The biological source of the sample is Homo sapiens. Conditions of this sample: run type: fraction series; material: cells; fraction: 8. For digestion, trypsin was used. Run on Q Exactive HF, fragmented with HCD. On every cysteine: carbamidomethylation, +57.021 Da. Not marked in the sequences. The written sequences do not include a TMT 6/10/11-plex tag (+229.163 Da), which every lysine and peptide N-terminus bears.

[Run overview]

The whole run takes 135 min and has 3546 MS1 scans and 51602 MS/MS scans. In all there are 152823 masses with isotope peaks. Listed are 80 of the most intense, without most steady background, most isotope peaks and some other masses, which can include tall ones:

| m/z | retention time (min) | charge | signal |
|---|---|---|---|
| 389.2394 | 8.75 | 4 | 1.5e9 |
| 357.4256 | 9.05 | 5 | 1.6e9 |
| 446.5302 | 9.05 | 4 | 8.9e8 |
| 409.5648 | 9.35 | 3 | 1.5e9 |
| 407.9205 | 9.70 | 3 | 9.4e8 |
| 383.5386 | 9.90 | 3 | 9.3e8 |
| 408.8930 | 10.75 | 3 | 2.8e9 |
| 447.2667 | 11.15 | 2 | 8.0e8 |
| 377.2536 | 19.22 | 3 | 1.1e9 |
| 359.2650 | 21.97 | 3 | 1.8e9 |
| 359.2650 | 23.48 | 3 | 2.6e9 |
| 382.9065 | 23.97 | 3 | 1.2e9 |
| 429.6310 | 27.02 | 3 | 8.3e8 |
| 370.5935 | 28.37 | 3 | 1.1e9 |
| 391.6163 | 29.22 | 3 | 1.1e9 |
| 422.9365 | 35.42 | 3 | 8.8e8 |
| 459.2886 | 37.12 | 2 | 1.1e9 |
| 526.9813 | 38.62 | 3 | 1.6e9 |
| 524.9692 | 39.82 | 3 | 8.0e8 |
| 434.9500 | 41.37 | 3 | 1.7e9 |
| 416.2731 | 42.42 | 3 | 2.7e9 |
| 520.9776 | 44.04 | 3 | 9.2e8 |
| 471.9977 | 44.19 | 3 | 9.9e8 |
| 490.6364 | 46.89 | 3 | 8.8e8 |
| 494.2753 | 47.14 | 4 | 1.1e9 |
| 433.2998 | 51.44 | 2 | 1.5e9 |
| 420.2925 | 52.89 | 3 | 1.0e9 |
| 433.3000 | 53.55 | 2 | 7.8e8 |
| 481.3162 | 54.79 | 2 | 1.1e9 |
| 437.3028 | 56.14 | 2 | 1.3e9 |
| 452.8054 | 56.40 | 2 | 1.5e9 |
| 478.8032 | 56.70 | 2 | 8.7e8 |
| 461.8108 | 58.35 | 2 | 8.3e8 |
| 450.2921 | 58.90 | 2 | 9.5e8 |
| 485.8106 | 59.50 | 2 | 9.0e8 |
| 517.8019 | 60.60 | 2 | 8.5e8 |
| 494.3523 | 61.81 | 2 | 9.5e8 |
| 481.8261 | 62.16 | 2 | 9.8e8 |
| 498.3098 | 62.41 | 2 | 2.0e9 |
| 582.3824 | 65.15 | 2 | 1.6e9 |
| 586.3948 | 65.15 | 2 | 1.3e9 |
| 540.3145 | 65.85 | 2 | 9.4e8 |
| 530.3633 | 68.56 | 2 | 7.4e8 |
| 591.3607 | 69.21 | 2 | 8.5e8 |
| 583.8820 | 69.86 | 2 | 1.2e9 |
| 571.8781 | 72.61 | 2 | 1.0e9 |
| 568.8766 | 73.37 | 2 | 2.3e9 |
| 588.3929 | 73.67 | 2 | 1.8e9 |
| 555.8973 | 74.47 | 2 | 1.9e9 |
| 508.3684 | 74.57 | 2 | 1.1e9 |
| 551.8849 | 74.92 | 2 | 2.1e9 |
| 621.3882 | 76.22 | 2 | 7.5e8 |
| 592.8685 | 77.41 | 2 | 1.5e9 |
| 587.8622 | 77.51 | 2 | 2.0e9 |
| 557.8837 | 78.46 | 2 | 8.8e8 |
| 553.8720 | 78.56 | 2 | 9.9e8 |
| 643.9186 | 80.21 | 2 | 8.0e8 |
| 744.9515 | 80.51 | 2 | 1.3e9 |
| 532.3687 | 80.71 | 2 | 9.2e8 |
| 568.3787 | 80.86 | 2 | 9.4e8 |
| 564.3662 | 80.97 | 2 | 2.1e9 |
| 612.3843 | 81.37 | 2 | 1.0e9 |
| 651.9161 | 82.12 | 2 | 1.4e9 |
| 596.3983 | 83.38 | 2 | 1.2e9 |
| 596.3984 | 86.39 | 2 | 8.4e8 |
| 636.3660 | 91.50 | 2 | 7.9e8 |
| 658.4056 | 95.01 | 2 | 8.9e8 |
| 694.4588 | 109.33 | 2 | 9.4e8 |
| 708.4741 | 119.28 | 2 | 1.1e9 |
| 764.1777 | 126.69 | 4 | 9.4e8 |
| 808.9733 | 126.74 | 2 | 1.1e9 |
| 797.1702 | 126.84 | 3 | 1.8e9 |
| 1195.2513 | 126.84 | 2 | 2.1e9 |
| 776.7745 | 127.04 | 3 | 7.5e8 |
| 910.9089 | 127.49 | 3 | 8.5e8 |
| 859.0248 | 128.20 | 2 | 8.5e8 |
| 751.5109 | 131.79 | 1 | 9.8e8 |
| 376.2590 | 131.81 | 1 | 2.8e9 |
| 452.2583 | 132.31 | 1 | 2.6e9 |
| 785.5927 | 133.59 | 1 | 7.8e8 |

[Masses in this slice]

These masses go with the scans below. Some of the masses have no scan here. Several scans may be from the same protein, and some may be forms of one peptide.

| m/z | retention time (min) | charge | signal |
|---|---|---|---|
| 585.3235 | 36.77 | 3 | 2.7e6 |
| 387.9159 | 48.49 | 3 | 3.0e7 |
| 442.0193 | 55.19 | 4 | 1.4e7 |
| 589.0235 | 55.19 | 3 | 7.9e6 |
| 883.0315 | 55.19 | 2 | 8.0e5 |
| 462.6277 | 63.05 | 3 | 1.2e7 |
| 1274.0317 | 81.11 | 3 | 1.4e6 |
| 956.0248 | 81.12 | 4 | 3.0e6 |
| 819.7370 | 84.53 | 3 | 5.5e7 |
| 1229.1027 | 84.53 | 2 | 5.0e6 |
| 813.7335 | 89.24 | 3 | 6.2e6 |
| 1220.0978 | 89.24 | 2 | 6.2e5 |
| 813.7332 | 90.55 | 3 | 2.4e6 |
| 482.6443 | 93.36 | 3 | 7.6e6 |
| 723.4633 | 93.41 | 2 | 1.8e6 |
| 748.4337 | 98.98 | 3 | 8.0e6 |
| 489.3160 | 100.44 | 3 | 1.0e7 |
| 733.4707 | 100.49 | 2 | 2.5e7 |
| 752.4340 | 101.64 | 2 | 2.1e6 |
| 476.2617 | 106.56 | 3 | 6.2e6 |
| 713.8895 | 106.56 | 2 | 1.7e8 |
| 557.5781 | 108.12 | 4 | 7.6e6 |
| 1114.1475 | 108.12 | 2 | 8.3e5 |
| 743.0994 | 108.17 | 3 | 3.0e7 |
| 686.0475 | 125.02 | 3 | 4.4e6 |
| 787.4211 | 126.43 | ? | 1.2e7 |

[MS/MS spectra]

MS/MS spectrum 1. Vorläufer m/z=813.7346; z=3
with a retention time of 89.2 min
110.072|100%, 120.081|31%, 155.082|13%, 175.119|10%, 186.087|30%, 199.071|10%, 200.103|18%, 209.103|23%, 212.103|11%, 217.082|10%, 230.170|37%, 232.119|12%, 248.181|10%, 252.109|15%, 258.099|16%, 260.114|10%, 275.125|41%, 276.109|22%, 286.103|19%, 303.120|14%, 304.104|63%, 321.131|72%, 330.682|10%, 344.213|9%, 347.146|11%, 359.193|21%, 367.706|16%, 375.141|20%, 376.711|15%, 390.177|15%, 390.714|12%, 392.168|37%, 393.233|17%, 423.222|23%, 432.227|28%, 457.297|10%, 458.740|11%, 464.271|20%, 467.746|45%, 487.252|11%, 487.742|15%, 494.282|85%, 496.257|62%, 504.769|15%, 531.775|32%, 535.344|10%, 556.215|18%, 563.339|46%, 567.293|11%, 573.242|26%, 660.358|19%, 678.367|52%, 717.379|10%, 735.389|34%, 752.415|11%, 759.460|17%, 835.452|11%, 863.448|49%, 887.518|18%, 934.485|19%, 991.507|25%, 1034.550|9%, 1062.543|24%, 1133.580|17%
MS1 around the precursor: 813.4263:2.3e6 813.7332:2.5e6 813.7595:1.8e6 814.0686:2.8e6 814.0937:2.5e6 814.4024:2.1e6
Potential peptides:
  YTPSGQAGAAASESLFVS[Dehydrated]NHAY | strong, 85%
Source protein: Fructose-bisphosphate aldolase A (ALDOA, P04075)
Assignments: immonium H 110.072 | immonium F 120.081 | int. AGA 200.103 | cleaved tag 230.170 | int. S[Dehydrated]NH-H2O 303.120 | int. S[Dehydrated]NH 321.131 | y3 390.177 | int. S[Dehydrated]NHA 392.168 | b1 393.233 | b2 494.282 | y5-NH3 556.215 | a3 563.339 | y5 573.242 | b4-H2O 660.358 | b4 678.367 | b5-H2O 717.379 | b5 735.389 | a6 835.452 | b6 863.448 | b7 934.485 | b8 991.507 | a9 1034.550 | b9 1062.543 | b10 1133.580

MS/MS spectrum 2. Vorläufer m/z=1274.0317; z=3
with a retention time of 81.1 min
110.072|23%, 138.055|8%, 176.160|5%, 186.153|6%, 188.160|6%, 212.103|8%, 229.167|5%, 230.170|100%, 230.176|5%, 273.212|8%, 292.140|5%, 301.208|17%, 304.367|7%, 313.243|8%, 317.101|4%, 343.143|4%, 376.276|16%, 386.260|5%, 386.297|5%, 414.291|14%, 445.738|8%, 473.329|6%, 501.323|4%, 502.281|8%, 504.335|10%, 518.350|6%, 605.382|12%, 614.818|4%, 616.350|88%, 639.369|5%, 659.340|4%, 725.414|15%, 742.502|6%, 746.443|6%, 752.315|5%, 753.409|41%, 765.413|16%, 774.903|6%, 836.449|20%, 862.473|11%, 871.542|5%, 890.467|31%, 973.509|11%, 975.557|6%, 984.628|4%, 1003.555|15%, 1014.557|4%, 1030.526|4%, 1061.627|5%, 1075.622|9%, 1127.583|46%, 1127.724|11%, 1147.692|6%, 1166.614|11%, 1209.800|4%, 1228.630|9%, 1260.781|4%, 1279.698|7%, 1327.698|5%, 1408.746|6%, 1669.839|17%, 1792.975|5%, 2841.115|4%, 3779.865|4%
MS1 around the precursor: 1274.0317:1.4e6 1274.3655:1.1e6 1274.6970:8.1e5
Potential peptides:
  ALSDHHIYLEGTLLKPNMVTPGHACTQK as its M+1 isotope | very strong, 99%
Source protein: Fructose-bisphosphate aldolase A (ALDOA, P04075)
Assignments: immonium H 110.072 | int. PN 212.103 | cleaved tag 230.170 | a1 273.212 | int. PGH 292.140 | b1 301.208 | int. PNM 343.143 | y1 376.276 | a2 386.297 | b2 414.291 | b6++ 445.738 | a3 473.329 | b3 501.323 | b7++ 502.281 | y2 504.335 | y3 605.382 | y9++ 614.818 | b4 616.350 | a5 725.414 | b5 753.409 | y4 765.413 | b12-H2O++ 774.903 | y5 836.449 | a6 862.473 | b6 890.467 | y6 973.509 | a7 975.557 | b7 1003.555 | y7 1030.526 | b15++ 1075.622 | y8 1127.583 | b8 1166.614 | y9 1228.630 | b9 1279.698 | y10 1327.698 | b10 1408.746 | y13 1669.839 | b14 1792.975

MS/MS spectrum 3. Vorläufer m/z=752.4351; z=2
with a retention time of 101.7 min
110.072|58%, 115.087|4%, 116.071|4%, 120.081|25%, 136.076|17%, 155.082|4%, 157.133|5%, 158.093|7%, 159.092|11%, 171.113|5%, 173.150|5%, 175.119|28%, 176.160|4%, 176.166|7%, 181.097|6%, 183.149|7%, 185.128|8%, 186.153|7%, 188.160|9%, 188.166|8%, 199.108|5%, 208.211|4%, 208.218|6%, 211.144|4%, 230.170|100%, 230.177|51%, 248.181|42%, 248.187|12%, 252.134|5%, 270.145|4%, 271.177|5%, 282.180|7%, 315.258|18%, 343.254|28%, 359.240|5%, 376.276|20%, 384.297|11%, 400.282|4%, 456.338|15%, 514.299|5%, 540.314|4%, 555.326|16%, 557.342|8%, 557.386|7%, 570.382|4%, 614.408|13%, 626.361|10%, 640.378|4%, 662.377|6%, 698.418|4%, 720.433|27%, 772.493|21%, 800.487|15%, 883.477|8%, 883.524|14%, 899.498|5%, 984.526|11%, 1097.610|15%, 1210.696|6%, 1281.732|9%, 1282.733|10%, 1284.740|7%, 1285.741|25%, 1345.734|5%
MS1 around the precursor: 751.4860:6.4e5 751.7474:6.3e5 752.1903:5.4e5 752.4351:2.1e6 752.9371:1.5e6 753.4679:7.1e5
Potential peptides:
  LLTGWM[Oxidation]PTAIR | strong, 85%
Source protein: Nuclear pore complex protein Nup160 (NUP160, Q12769)
Assignments: y1-NH3 158.093 | immonium W 159.092 | y1 175.119 | cleaved tag 230.170 | y2-NH3 271.177 | a1 315.258 | b1 343.254 | y3 359.240 | b2 456.338 | y5-NH3 540.314 | y5 557.342 | b3 557.386 | b4 614.408 | y6-CH4SO 640.378 | prec-CH4SO++ 720.433 | a5 772.493 | b5 800.487 | y8-CH4SO 883.477 | b6-CH4SO 883.524 | y9-CH4SO 984.526 | y10-CH4SO 1097.610

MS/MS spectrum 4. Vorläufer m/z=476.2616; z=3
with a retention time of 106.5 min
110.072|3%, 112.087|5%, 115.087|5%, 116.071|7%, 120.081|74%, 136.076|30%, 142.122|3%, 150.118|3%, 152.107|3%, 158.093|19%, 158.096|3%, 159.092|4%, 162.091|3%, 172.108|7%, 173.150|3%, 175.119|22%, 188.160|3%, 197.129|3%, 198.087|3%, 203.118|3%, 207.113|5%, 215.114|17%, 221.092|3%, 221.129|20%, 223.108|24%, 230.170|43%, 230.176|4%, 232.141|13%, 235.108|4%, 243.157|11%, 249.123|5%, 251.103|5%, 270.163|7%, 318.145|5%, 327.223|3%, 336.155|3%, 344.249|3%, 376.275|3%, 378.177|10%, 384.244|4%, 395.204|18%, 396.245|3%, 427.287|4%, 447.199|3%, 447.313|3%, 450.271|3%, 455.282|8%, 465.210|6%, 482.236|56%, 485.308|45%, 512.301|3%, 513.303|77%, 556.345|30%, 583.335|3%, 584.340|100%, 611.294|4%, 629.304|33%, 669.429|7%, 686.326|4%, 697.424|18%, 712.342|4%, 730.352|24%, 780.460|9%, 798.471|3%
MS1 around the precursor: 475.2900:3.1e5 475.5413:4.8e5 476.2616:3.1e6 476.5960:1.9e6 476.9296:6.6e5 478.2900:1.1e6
Potential peptides:
  PWALTFSYGR | very strong, 99%
Source protein: Fructose-bisphosphate aldolase A (ALDOA, P04075) (or a close relative)
Assignments: immonium R-NH3 112.087 | immonium F 120.081 | immonium Y 136.076 | y1-NH3 158.093 | immonium W 159.092 | y1 175.119 | int. FS-CO 207.113 | y2-NH3 215.114 | int. YG 221.092 | int. TF-CO 221.129 | int. SY-CO 223.108 | cleaved tag 230.170 | y2 232.141 | int. FS 235.108 | int. TF 249.123 | int. SY 251.103 | int. TFS-H2O 318.145 | b1 327.223 | int. TFS 336.155 | y3-NH3 378.177 | y3 395.204 | y4-NH3 465.210 | y4 482.236 | a2 485.308 | b2 513.303 | a3 556.345 | b3 584.340 | y5-H2O 611.294 | y5 629.304 | a4 669.429 | b4 697.424 | y6-H2O 712.342 | y6 730.352 | b5-H2O 780.460 | b5 798.471

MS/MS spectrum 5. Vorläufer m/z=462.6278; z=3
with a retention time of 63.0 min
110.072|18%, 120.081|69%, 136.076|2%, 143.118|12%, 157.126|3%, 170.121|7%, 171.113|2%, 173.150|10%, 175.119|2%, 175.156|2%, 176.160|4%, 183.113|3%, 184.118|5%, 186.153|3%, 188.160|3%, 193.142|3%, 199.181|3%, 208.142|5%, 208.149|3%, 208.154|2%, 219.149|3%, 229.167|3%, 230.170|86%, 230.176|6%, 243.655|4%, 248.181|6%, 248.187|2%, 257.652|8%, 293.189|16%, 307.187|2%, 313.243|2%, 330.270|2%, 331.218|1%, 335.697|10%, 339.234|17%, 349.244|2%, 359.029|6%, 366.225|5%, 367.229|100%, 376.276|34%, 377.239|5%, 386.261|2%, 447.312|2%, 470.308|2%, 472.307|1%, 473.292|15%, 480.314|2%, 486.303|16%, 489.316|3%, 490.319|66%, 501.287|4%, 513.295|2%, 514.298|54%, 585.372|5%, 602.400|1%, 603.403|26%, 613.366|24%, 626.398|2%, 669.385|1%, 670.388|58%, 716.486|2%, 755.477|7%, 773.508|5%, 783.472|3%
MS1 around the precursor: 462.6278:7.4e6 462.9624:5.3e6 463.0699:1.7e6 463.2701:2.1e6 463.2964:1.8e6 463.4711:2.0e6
Potential peptides:
  HFVGILNK | very strong, 99%
Source protein: DNA-directed RNA polymerase I subunit RPA49 (POLR1E, Q9GZS1)
Assignments: immonium H 110.072 | immonium F 120.081 | int. GI-CO 143.118 | int. GI 171.113 | b1++ 184.118 | cleaved tag 230.170 | b2++ 257.652 | b3++ 307.187 | b4++ 335.697 | a1 339.234 | b1 367.229 | y1 376.276 | y2-H2O 472.307 | y2-NH3 473.292 | a2 486.303 | y2 490.319 | b2 514.298 | a3 585.372 | y3 603.403 | b3 613.366 | b4 670.388 | y4 716.486 | a5 755.477 | y5 773.508 | b5 783.472

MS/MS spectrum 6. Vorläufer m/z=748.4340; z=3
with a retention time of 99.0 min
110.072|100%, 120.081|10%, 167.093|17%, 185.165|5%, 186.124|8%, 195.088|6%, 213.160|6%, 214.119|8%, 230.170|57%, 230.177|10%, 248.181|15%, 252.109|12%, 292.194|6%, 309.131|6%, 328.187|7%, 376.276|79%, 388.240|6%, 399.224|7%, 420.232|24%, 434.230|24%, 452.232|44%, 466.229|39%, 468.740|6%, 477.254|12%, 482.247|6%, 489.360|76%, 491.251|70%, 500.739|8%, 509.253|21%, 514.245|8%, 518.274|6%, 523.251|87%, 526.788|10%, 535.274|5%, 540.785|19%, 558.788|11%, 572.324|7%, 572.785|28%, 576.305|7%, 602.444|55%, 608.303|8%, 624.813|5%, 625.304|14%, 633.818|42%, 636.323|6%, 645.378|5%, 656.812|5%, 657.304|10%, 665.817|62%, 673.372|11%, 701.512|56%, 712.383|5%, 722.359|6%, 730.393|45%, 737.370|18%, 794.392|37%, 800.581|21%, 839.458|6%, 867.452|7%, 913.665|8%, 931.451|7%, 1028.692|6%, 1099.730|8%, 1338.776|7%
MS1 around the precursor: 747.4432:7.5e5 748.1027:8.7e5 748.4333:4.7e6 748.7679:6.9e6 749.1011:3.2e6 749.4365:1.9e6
Potential peptides:
  GTM[Oxidation]TTGHNVADLVVILK | very strong, 99%
Source protein: Interleukin enhancer-binding factor 2 (ILF2, Q12905)
Assignments: immonium H 110.072 | int. GH-CO 167.093 | int. LV-CO 185.165 | int. NV-CO 186.124 | int. GH 195.088 | int. LV 213.160 | int. NV 214.119 | cleaved tag 230.170 | int. HN 252.109 | int. GHN 309.131 | int. DLV 328.187 | y1 376.276 | b2 388.240 | int. VADL 399.224 | b7++ 466.229 | y2 489.360 | b8-H2O++ 514.245 | b8++ 523.251 | b3 535.274 | b4-CH4SO 572.324 | b9++ 572.785 | y3 602.444 | b10++ 608.303 | b4 636.323 | b11-H2O++ 656.812 | b11-NH3++ 657.304 | b11++ 665.817 | b5-CH4SO 673.372 | y4 701.512 | b12++ 722.359 | b6-CH4SO 730.393 | b5 737.370 | b6 794.392 | y5 800.581 | b7-CH4SO 867.452 | y6 913.665 | b7 931.451 | y7 1028.692 | y8 1099.730

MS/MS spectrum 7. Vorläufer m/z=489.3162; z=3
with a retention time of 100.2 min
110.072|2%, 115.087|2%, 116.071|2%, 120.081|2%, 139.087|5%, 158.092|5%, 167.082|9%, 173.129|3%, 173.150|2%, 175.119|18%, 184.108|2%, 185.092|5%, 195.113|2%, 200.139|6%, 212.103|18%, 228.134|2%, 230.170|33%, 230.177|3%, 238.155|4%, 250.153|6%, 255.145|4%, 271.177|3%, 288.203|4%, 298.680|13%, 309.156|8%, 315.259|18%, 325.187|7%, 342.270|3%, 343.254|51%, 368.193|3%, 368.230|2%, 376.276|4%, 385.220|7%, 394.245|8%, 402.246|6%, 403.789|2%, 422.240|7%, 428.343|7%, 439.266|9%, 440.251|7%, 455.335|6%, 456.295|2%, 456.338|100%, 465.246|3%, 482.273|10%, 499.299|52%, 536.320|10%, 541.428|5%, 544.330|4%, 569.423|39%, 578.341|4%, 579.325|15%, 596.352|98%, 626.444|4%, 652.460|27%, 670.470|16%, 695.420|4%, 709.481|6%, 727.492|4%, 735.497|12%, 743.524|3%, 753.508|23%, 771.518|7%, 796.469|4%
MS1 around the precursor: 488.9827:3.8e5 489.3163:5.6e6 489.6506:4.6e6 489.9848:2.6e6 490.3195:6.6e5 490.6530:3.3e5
Potential peptides:
  ILITTVPPNLR | very strong, 99%
Source protein: Interleukin enhancer-binding factor 2 (ILF2, Q12905)
Assignments: y1-NH3 158.092 | y1 175.119 | int. PN-CO 184.108 | int. PP 195.113 | int. NL-CO 200.139 | int. PN 212.103 | int. NL 228.134 | cleaved tag 230.170 | y4++ 250.153 | y2-NH3 271.177 | y2 288.203 | y5++ 298.680 | int. PPN 309.156 | a1 315.259 | int. PNL 325.187 | b1 343.254 | y3-NH3 385.220 | y3 402.246 | int. PPNL 422.240 | a2 428.343 | b2 456.338 | y4-NH3 482.273 | y4 499.299 | a3 541.428 | b3 569.423 | y5-NH3 579.325 | y5 596.352 | b4-H2O 652.460 | b4 670.470 | y6 695.420 | a5 743.524 | b5-H2O 753.508 | b5 771.518 | y7 796.469

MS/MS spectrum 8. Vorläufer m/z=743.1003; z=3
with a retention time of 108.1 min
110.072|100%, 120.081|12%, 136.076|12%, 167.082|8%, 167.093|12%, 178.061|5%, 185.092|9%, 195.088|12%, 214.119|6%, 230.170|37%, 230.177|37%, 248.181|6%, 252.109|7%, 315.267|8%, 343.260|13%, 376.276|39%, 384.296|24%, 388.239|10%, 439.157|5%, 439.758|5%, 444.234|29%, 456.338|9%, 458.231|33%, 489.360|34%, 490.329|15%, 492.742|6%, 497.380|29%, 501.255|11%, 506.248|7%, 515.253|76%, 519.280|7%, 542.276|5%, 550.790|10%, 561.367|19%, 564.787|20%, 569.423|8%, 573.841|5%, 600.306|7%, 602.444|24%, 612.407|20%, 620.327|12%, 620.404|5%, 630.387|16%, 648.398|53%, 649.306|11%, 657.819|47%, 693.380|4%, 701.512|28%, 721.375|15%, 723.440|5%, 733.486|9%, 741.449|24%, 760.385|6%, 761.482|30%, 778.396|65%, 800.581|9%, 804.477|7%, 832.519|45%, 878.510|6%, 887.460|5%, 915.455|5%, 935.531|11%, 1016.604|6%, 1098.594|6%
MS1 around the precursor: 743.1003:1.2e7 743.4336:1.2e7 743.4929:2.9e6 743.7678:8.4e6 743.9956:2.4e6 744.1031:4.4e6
Compared with scan 6, the neutral mass is about 16.00 Da lighter. Shared peaks include that scan's b2, y1, y2, y3, y4 and y5. Moved by the same mass: scan 6's b3 to 519.280, b4 to 620.327, b5 to 721.375, b6 to 778.396, b7 to 915.455.
Potential peptides:
  GTMTTGHNVADLVVILK | very strong, 99%
Source protein: Interleukin enhancer-binding factor 2 (ILF2, Q12905)
Assignments: immonium H 110.072 | int. GH-CO 167.093 | int. GH 195.088 | int. NV 214.119 | cleaved tag 230.170 | int. HN 252.109 | y1 376.276 | b2 388.239 | b7++ 458.231 | y2 489.360 | b8-H2O++ 506.248 | b8++ 515.253 | b3 519.280 | b9++ 564.787 | b10++ 600.306 | y3 602.444 | b4 620.327 | b11-NH3++ 649.306 | b11++ 657.819 | a5 693.380 | y4 701.512 | b5 721.375 | b6-H2O 760.385 | b6 778.396 | y5 800.581 | a7 887.460 | b7 915.455

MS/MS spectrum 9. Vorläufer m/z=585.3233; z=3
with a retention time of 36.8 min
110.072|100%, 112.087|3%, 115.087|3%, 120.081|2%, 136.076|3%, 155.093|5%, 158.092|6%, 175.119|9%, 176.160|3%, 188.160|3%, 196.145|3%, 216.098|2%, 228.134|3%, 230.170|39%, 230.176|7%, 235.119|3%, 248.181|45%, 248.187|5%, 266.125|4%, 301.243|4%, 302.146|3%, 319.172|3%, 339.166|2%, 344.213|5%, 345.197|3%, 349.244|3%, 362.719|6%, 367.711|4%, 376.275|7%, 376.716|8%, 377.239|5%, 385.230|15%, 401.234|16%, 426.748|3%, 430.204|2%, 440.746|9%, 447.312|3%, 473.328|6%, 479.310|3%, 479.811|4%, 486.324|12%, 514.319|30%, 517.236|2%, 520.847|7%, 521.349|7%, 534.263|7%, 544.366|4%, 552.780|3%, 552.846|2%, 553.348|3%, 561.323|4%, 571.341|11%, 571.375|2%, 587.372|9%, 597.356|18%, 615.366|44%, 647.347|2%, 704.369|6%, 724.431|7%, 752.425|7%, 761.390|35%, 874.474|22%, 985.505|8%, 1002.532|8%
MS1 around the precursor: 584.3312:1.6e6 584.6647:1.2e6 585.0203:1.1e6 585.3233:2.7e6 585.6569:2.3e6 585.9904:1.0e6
Potential peptides:
  NGLTHQLGGLSQGSR | very strong, 99%
Source protein: NF-kappa-B-activating protein (NKAP, Q8N5F7)
Assignments: immonium H 110.072 | immonium R-NH3 112.087 | y1-NH3 158.092 | y1 175.119 | int. SQ 216.098 | int. LGG 228.134 | cleaved tag 230.170 | int. HQ 266.125 | y3-NH3 302.146 | y3 319.172 | b1 344.213 | b5-H2O++ 367.711 | b5++ 376.716 | b2 401.234 | y4-NH3 430.204 | b6++ 440.746 | a3 486.324 | b3 514.319 | y5-NH3 517.236 | y5 534.263 | a4 587.372 | b4-H2O 597.356 | b4 615.366 | y6 647.347 | y7 704.369 | a5 724.431 | b5 752.425 | y8 761.390 | y9 874.474 | y10-NH3 985.505 | y10 1002.532

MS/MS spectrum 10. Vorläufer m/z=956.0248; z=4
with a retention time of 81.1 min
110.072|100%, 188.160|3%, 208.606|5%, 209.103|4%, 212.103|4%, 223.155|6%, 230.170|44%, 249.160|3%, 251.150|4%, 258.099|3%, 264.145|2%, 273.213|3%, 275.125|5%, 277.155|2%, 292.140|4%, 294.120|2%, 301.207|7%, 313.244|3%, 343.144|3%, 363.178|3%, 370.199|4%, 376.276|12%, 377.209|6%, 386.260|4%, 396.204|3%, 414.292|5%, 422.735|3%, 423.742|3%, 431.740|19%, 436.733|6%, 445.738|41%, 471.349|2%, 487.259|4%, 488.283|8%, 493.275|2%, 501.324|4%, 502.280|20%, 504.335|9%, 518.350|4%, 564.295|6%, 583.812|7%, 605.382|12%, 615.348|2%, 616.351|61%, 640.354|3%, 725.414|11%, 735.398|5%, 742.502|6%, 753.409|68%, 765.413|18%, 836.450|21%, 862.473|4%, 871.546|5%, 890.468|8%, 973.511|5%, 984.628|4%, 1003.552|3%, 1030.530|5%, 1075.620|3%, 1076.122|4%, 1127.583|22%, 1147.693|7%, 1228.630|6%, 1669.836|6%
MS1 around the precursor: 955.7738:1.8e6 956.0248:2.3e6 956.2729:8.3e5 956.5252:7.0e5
Potential peptides:
  ALSDHHIYLEGTLLKPNMVTPGHACTQK as its M+2 isotope | very strong, 99%
Source protein: Fructose-bisphosphate aldolase A (ALDOA, P04075)
Assignments: immonium H 110.072 | int. HA 209.103 | int. PN 212.103 | int. HI-CO 223.155 | cleaved tag 230.170 | int. IY-CO 249.160 | int. HI 251.150 | a1 273.213 | int. HH 275.125 | int. IY 277.155 | int. PGH 292.140 | b1 301.207 | int. PNM 343.144 | int. PGHA 363.178 | y1 376.276 | b5++ 377.209 | b2 414.292 | b6-H2O++ 436.733 | b6++ 445.738 | int. LK 471.349 | y6++ 487.259 | b7-H2O++ 493.275 | b3 501.324 | b7++ 502.280 | y2 504.335 | y8++ 564.295 | b8++ 583.812 | y3 605.382 | b4 616.351 | b9++ 640.354 | a5 725.414 | b5-H2O 735.398 | b5 753.409 | y4 765.413 | y5 836.450 | a6 862.473 | b6 890.468 | y6 973.511 | b7 1003.552 | y7 1030.530 | b15++ 1075.620 | b15++ isotope 1076.122 | y8 1127.583 | y9 1228.630 | y13 1669.836

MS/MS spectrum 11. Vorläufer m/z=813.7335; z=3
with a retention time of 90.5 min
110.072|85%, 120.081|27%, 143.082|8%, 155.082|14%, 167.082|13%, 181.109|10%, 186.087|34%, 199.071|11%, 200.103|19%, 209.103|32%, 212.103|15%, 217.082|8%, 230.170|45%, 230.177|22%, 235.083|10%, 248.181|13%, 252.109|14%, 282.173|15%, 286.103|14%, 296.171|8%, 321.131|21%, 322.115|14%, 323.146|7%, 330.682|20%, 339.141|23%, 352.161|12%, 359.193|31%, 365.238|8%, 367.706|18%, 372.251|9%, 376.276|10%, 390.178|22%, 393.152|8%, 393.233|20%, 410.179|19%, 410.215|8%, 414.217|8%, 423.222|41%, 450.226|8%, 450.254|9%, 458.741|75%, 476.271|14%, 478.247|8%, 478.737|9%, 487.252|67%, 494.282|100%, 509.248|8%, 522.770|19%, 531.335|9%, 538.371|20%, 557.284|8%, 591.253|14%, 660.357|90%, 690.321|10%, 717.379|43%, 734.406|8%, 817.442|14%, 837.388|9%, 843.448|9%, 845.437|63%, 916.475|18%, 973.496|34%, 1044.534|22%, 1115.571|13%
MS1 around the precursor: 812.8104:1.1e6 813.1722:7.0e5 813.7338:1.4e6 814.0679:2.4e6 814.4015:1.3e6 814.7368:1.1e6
Same precursor as scan 1. A modification may sit on another residue here, which would move the fragments between the two sites. Shared peaks include scan 1's b1, b2 and y3.
Potential peptides:
  YTPS[Dehydrated]GQAGAAASESLFVSNHAY | strong, 90%
Source protein: Fructose-bisphosphate aldolase A (ALDOA, P04075)
Assignments: immonium H 110.072 | immonium F 120.081 | int. AA 143.082 | int. PS[Dehydrated] 167.082 | int. HA-CO 181.109 | int. GQ 186.087 | int. SE-H2O 199.071 | int. QA 200.103 | int. HA 209.103 | int. SE 217.082 | cleaved tag 230.170 | int. NH 252.109 | int. SNH-H2O 321.131 | int. NHA 323.146 | int. SNH 339.141 | int. PS[Dehydrated]GQ 352.161 | a1 365.238 | y3 390.178 | b1 393.233 | int. SNHA 410.179 | b2-H2O 476.271 | b2 494.282 | y5 591.253 | b4 660.357 | y6 690.321 | b5 717.379 | a6 817.442 | y7 837.388 | b6 845.437 | b7 916.475 | b8 973.496 | b9 1044.534 | b10 1115.571

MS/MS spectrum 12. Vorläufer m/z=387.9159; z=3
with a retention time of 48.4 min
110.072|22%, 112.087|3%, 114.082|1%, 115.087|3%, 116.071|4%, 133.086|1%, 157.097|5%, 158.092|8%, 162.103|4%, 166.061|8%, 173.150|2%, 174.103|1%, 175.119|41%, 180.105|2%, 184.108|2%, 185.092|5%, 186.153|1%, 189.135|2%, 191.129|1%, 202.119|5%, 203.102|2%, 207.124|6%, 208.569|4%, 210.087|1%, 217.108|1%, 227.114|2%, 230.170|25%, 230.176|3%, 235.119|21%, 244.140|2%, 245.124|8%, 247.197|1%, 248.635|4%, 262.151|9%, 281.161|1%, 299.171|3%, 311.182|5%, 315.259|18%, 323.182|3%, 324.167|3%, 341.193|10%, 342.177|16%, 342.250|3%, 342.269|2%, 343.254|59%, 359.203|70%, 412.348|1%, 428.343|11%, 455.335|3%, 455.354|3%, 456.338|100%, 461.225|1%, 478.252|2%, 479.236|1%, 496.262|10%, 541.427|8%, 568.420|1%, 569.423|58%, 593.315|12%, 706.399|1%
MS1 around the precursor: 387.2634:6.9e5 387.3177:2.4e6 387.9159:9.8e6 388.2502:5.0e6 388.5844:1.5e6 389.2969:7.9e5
Potential peptides:
  LLLPHPSR | very strong, 99%
Source protein: Nuclear pore complex protein Nup160 (NUP160, Q12769)
Assignments: immonium H 110.072 | immonium R-NH3 112.087 | int. PS-CO 157.097 | y1-NH3 158.092 | y1 175.119 | y3++ 180.105 | int. PS 185.092 | int. PH-CO 207.124 | cleaved tag 230.170 | int. PH 235.119 | y2-H2O 244.140 | y2-NH3 245.124 | y4++ 248.635 | y2 262.151 | a1 315.259 | y3-H2O 341.193 | y3-NH3 342.177 | b1 343.254 | y3 359.203 | a2 428.343 | b2 456.338 | y4-H2O 478.252 | y4-NH3 479.236 | y4 496.262 | a3 541.427 | b3 569.423 | y5 593.315 | y6 706.399

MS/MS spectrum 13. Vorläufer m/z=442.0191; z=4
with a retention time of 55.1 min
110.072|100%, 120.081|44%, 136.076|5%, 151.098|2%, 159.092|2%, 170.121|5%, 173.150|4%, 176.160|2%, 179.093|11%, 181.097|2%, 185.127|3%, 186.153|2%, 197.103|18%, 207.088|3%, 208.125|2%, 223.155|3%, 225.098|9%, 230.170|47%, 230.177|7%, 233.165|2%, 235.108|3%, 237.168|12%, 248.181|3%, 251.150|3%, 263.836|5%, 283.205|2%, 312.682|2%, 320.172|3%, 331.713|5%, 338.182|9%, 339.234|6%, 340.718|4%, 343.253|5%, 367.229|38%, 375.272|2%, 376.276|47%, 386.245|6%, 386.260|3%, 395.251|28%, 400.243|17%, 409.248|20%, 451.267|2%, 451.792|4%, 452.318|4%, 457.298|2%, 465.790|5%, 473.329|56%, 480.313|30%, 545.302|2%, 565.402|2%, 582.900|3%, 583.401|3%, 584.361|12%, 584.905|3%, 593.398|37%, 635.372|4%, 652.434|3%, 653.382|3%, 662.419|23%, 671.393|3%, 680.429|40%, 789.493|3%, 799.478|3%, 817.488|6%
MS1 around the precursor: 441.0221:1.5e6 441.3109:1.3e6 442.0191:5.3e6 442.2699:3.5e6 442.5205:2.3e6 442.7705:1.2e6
Potential peptides:
  HIISHLFSQPK | very strong, 99%
Source protein: Nuclear pore complex protein Nup160 (NUP160, Q12769)
Assignments: immonium H 110.072 | immonium F 120.081 | int. SH-CO 197.103 | int. SH-H2O 207.088 | int. HL-CO 223.155 | int. SH 225.098 | cleaved tag 230.170 | int. FS 235.108 | y2++ 237.168 | int. HL 251.150 | int. ISH-H2O 320.172 | b4-H2O++ 331.713 | int. ISH 338.182 | a1 339.234 | b4++ 340.718 | b1 367.229 | y1 376.276 | b5-H2O++ 400.243 | b5++ 409.248 | int. IISH 451.267 | a2 452.318 | b6++ 465.790 | y2 473.329 | b2 480.313 | a3 565.402 | y3-NH3 584.361 | b3 593.398 | a4 652.434 | b4-H2O 662.419 | y4-NH3 671.393 | b4 680.429 | a5 789.493 | b5-H2O 799.478 | b5 817.488

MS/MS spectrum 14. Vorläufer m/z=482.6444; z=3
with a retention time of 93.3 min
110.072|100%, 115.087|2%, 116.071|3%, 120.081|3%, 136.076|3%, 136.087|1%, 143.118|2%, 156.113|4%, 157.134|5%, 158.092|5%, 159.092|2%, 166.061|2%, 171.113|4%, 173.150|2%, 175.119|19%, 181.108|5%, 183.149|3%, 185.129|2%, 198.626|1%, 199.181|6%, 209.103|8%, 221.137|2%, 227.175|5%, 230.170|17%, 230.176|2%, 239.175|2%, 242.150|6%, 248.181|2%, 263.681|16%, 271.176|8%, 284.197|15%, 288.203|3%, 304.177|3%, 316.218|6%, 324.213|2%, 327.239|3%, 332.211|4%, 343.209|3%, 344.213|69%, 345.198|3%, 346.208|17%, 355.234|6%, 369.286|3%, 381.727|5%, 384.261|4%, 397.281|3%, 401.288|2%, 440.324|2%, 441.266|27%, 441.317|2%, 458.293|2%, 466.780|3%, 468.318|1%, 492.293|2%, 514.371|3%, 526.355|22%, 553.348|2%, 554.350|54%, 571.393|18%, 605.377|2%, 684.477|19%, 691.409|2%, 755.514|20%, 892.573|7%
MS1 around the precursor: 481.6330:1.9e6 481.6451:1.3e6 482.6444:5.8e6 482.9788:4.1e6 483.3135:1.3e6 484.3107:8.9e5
Potential peptides:
  NPIHAIGLLIR | very strong, 99%
Source protein: Nuclear pore complex protein Nup160 (NUP160, Q12769)
Assignments: immonium H 110.072 | int. IG-CO 143.118 | int. AI-CO 157.134 | y1-NH3 158.092 | int. IG 171.113 | y1 175.119 | int. HA-CO 181.108 | int. AI 185.129 | int. LL-CO 199.181 | int. HA 209.103 | int. LL 227.175 | cleaved tag 230.170 | int. AIG 242.150 | y2-NH3 271.176 | int. IGL 284.197 | y2 288.203 | a1 316.218 | b1 344.213 | b4++ 346.208 | int. AIGL 355.234 | b5++ 381.727 | y3-NH3 384.261 | int. IGLL 397.281 | y3 401.288 | b2 441.266 | b7++ 466.780 | y4 514.371 | a3 526.355 | b3 554.350 | y5 571.393 | y6 684.477 | b4 691.409 | y7 755.514 | y8 892.573

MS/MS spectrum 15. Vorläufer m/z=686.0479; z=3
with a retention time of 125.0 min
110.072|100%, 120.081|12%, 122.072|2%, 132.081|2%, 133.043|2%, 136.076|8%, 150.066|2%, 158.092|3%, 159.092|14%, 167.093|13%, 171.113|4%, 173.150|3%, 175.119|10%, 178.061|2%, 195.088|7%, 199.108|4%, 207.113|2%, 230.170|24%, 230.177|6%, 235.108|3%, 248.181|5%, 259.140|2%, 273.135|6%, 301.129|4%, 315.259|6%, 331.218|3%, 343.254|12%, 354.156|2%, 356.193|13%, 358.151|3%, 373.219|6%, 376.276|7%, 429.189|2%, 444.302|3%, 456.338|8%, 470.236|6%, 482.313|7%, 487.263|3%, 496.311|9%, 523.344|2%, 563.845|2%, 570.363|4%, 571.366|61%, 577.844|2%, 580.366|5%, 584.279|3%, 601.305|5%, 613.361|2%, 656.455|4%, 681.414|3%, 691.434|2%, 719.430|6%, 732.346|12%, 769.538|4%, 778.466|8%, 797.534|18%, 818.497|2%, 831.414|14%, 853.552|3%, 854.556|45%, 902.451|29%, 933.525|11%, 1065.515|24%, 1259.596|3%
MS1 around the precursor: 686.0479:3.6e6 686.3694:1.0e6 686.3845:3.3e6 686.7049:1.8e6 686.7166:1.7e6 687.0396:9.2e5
Potential peptides:
  ILDLLGHYAVMNNPTR | very strong, 99%
Source protein: Interleukin enhancer-binding factor 2 (ILF2, Q12905)
Assignments: immonium H 110.072 | immonium Y 136.076 | y1-NH3 158.092 | int. GH-CO 167.093 | int. LG 171.113 | y1 175.119 | int. GH 195.088 | int. PT 199.108 | int. YA-CO 207.113 | cleaved tag 230.170 | int. YA 235.108 | y2-NH3 259.140 | int. HY-CO 273.135 | int. HY 301.129 | a1 315.259 | b1 343.254 | y3-NH3 356.193 | int. GHY 358.151 | y3 373.219 | int. GHYA 429.189 | b2 456.338 | y4-NH3 470.236 | y4 487.263 | b7++ 496.311 | b3 571.366 | b8++ 577.844 | y5-NH3 584.279 | y5 601.305 | b9++ 613.361 | y6 732.346 | a5 769.538 | b5 797.534 | y7 831.414 | b6 854.556 | y8 902.451 | y9 1065.515 | y11 1259.596

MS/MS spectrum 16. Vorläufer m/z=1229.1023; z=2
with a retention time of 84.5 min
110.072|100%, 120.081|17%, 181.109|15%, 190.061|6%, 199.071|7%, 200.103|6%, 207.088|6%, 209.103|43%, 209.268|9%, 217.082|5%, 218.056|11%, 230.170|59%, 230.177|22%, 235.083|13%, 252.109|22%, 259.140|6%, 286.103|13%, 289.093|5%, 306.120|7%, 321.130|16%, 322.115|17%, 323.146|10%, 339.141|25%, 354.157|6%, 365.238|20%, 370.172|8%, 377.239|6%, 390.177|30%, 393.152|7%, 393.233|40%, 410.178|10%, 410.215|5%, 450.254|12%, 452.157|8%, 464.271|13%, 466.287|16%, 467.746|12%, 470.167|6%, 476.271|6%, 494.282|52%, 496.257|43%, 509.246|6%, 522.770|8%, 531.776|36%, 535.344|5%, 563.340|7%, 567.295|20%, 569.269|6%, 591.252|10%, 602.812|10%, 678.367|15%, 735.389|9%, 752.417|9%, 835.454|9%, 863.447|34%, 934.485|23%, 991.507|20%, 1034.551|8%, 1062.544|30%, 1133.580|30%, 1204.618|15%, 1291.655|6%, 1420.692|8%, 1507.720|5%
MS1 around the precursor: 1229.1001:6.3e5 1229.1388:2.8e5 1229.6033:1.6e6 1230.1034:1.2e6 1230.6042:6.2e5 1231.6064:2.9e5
Against scan 1, the neutral mass is about 18.01 Da heavier. The peaks in common include that scan's b4, b5, b6, b7, b8, b9, b10 and y3. Moved by the same mass: scan 1's y5 to 591.252.
Potential peptides:
  YTPSGQAGAAASESLFVSNHAY | very strong, 99%
Source protein: Fructose-bisphosphate aldolase A (ALDOA, P04075)
Assignments: immonium H 110.072 | immonium F 120.081 | int. HA-CO 181.109 | int. SE-H2O 199.071 | int. QA 200.103 | int. HA 209.103 | int. SE 217.082 | cleaved tag 230.170 | int. NH 252.109 | int. SNH-H2O 321.130 | int. NHA 323.146 | int. SNH 339.141 | a1 365.238 | int. PSGQ 370.172 | y3 390.177 | b1 393.233 | int. SNHA 410.178 | a2 466.287 | b2-H2O 476.271 | b2 494.282 | a3 563.340 | y5 591.252 | b4 678.367 | b5 735.389 | a6 835.454 | b6 863.447 | b7 934.485 | b8 991.507 | a9 1034.551 | b9 1062.544 | b10 1133.580 | b11 1204.618 | b12 1291.655 | b13 1420.692 | b14 1507.720

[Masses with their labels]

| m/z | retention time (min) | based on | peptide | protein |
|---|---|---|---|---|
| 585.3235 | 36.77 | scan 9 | NGLTHQLGGLSQGSR | NKAP |
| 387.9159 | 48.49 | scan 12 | LLLPHPSR | NUP160 |
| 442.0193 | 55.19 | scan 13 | HIISHLFSQPK | NUP160 |
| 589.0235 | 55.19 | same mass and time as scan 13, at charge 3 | HIISHLFSQPK | NUP160 |
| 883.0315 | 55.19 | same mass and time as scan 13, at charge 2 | HIISHLFSQPK | NUP160 |
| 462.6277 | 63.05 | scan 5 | HFVGILNK | POLR1E |
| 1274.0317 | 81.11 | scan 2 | ALSDHHIYLEGTLLKPNMVTPGHACTQK as its M+1 isotope | ALDOA |
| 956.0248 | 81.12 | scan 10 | ALSDHHIYLEGTLLKPNMVTPGHACTQK as its M+2 isotope | ALDOA |
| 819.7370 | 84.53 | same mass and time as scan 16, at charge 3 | YTPSGQAGAAASESLFVSNHAY | ALDOA |
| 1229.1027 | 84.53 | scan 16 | YTPSGQAGAAASESLFVSNHAY | ALDOA |
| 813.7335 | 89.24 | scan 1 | YTPSGQAGAAASESLFVS[Dehydrated]NHAY | ALDOA |
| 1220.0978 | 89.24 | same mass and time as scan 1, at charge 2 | YTPSGQAGAAASESLFVS[Dehydrated]NHAY | ALDOA |
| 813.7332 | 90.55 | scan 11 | YTPS[Dehydrated]GQAGAAASESLFVSNHAY | ALDOA |
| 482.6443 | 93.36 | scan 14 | NPIHAIGLLIR | NUP160 |
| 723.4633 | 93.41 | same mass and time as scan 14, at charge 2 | NPIHAIGLLIR | NUP160 |
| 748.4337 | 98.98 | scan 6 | GTM[Oxidation]TTGHNVADLVVILK | ILF2 |
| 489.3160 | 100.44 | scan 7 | ILITTVPPNLR | ILF2 |
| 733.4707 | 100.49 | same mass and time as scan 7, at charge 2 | ILITTVPPNLR | ILF2 |
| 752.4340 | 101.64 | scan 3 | LLTGWM[Oxidation]PTAIR | NUP160 |
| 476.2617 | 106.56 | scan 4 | PWALTFSYGR | ALDOA (or a close relative) |
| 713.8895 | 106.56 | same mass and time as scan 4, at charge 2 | PWALTFSYGR | ALDOA (or a close relative) |
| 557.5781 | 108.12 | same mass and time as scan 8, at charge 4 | GTMTTGHNVADLVVILK | ILF2 |
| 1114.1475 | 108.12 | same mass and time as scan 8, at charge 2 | GTMTTGHNVADLVVILK | ILF2 |
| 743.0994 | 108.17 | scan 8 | GTMTTGHNVADLVVILK | ILF2 |
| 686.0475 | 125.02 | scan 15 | ILDLLGHYAVMNNPTR | ILF2 |
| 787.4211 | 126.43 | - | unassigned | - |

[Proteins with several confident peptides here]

- Scans 1, 2, 4, 10, 11 and 16: 3 peptides of Fructose-bisphosphate aldolase A (ALDOA, P04075). These scans cover residues 216-243, 295-304 and 343-364 of its 364 residues. 1 of the peptides could also come from a close relative.
- Scans 3, 12, 13 and 14: 4 peptides of Nuclear pore complex protein Nup160 (NUP160, Q12769). These scans cover residues 164-171, 266-276, 667-677 and 834-844 of its 1436 residues.
- Scans 6, 7, 8 and 15: 3 peptides of Interleukin enhancer-binding factor 2 (ILF2, Q12905). These scans cover residues 111-127, 175-185 and 244-259 of its 390 residues.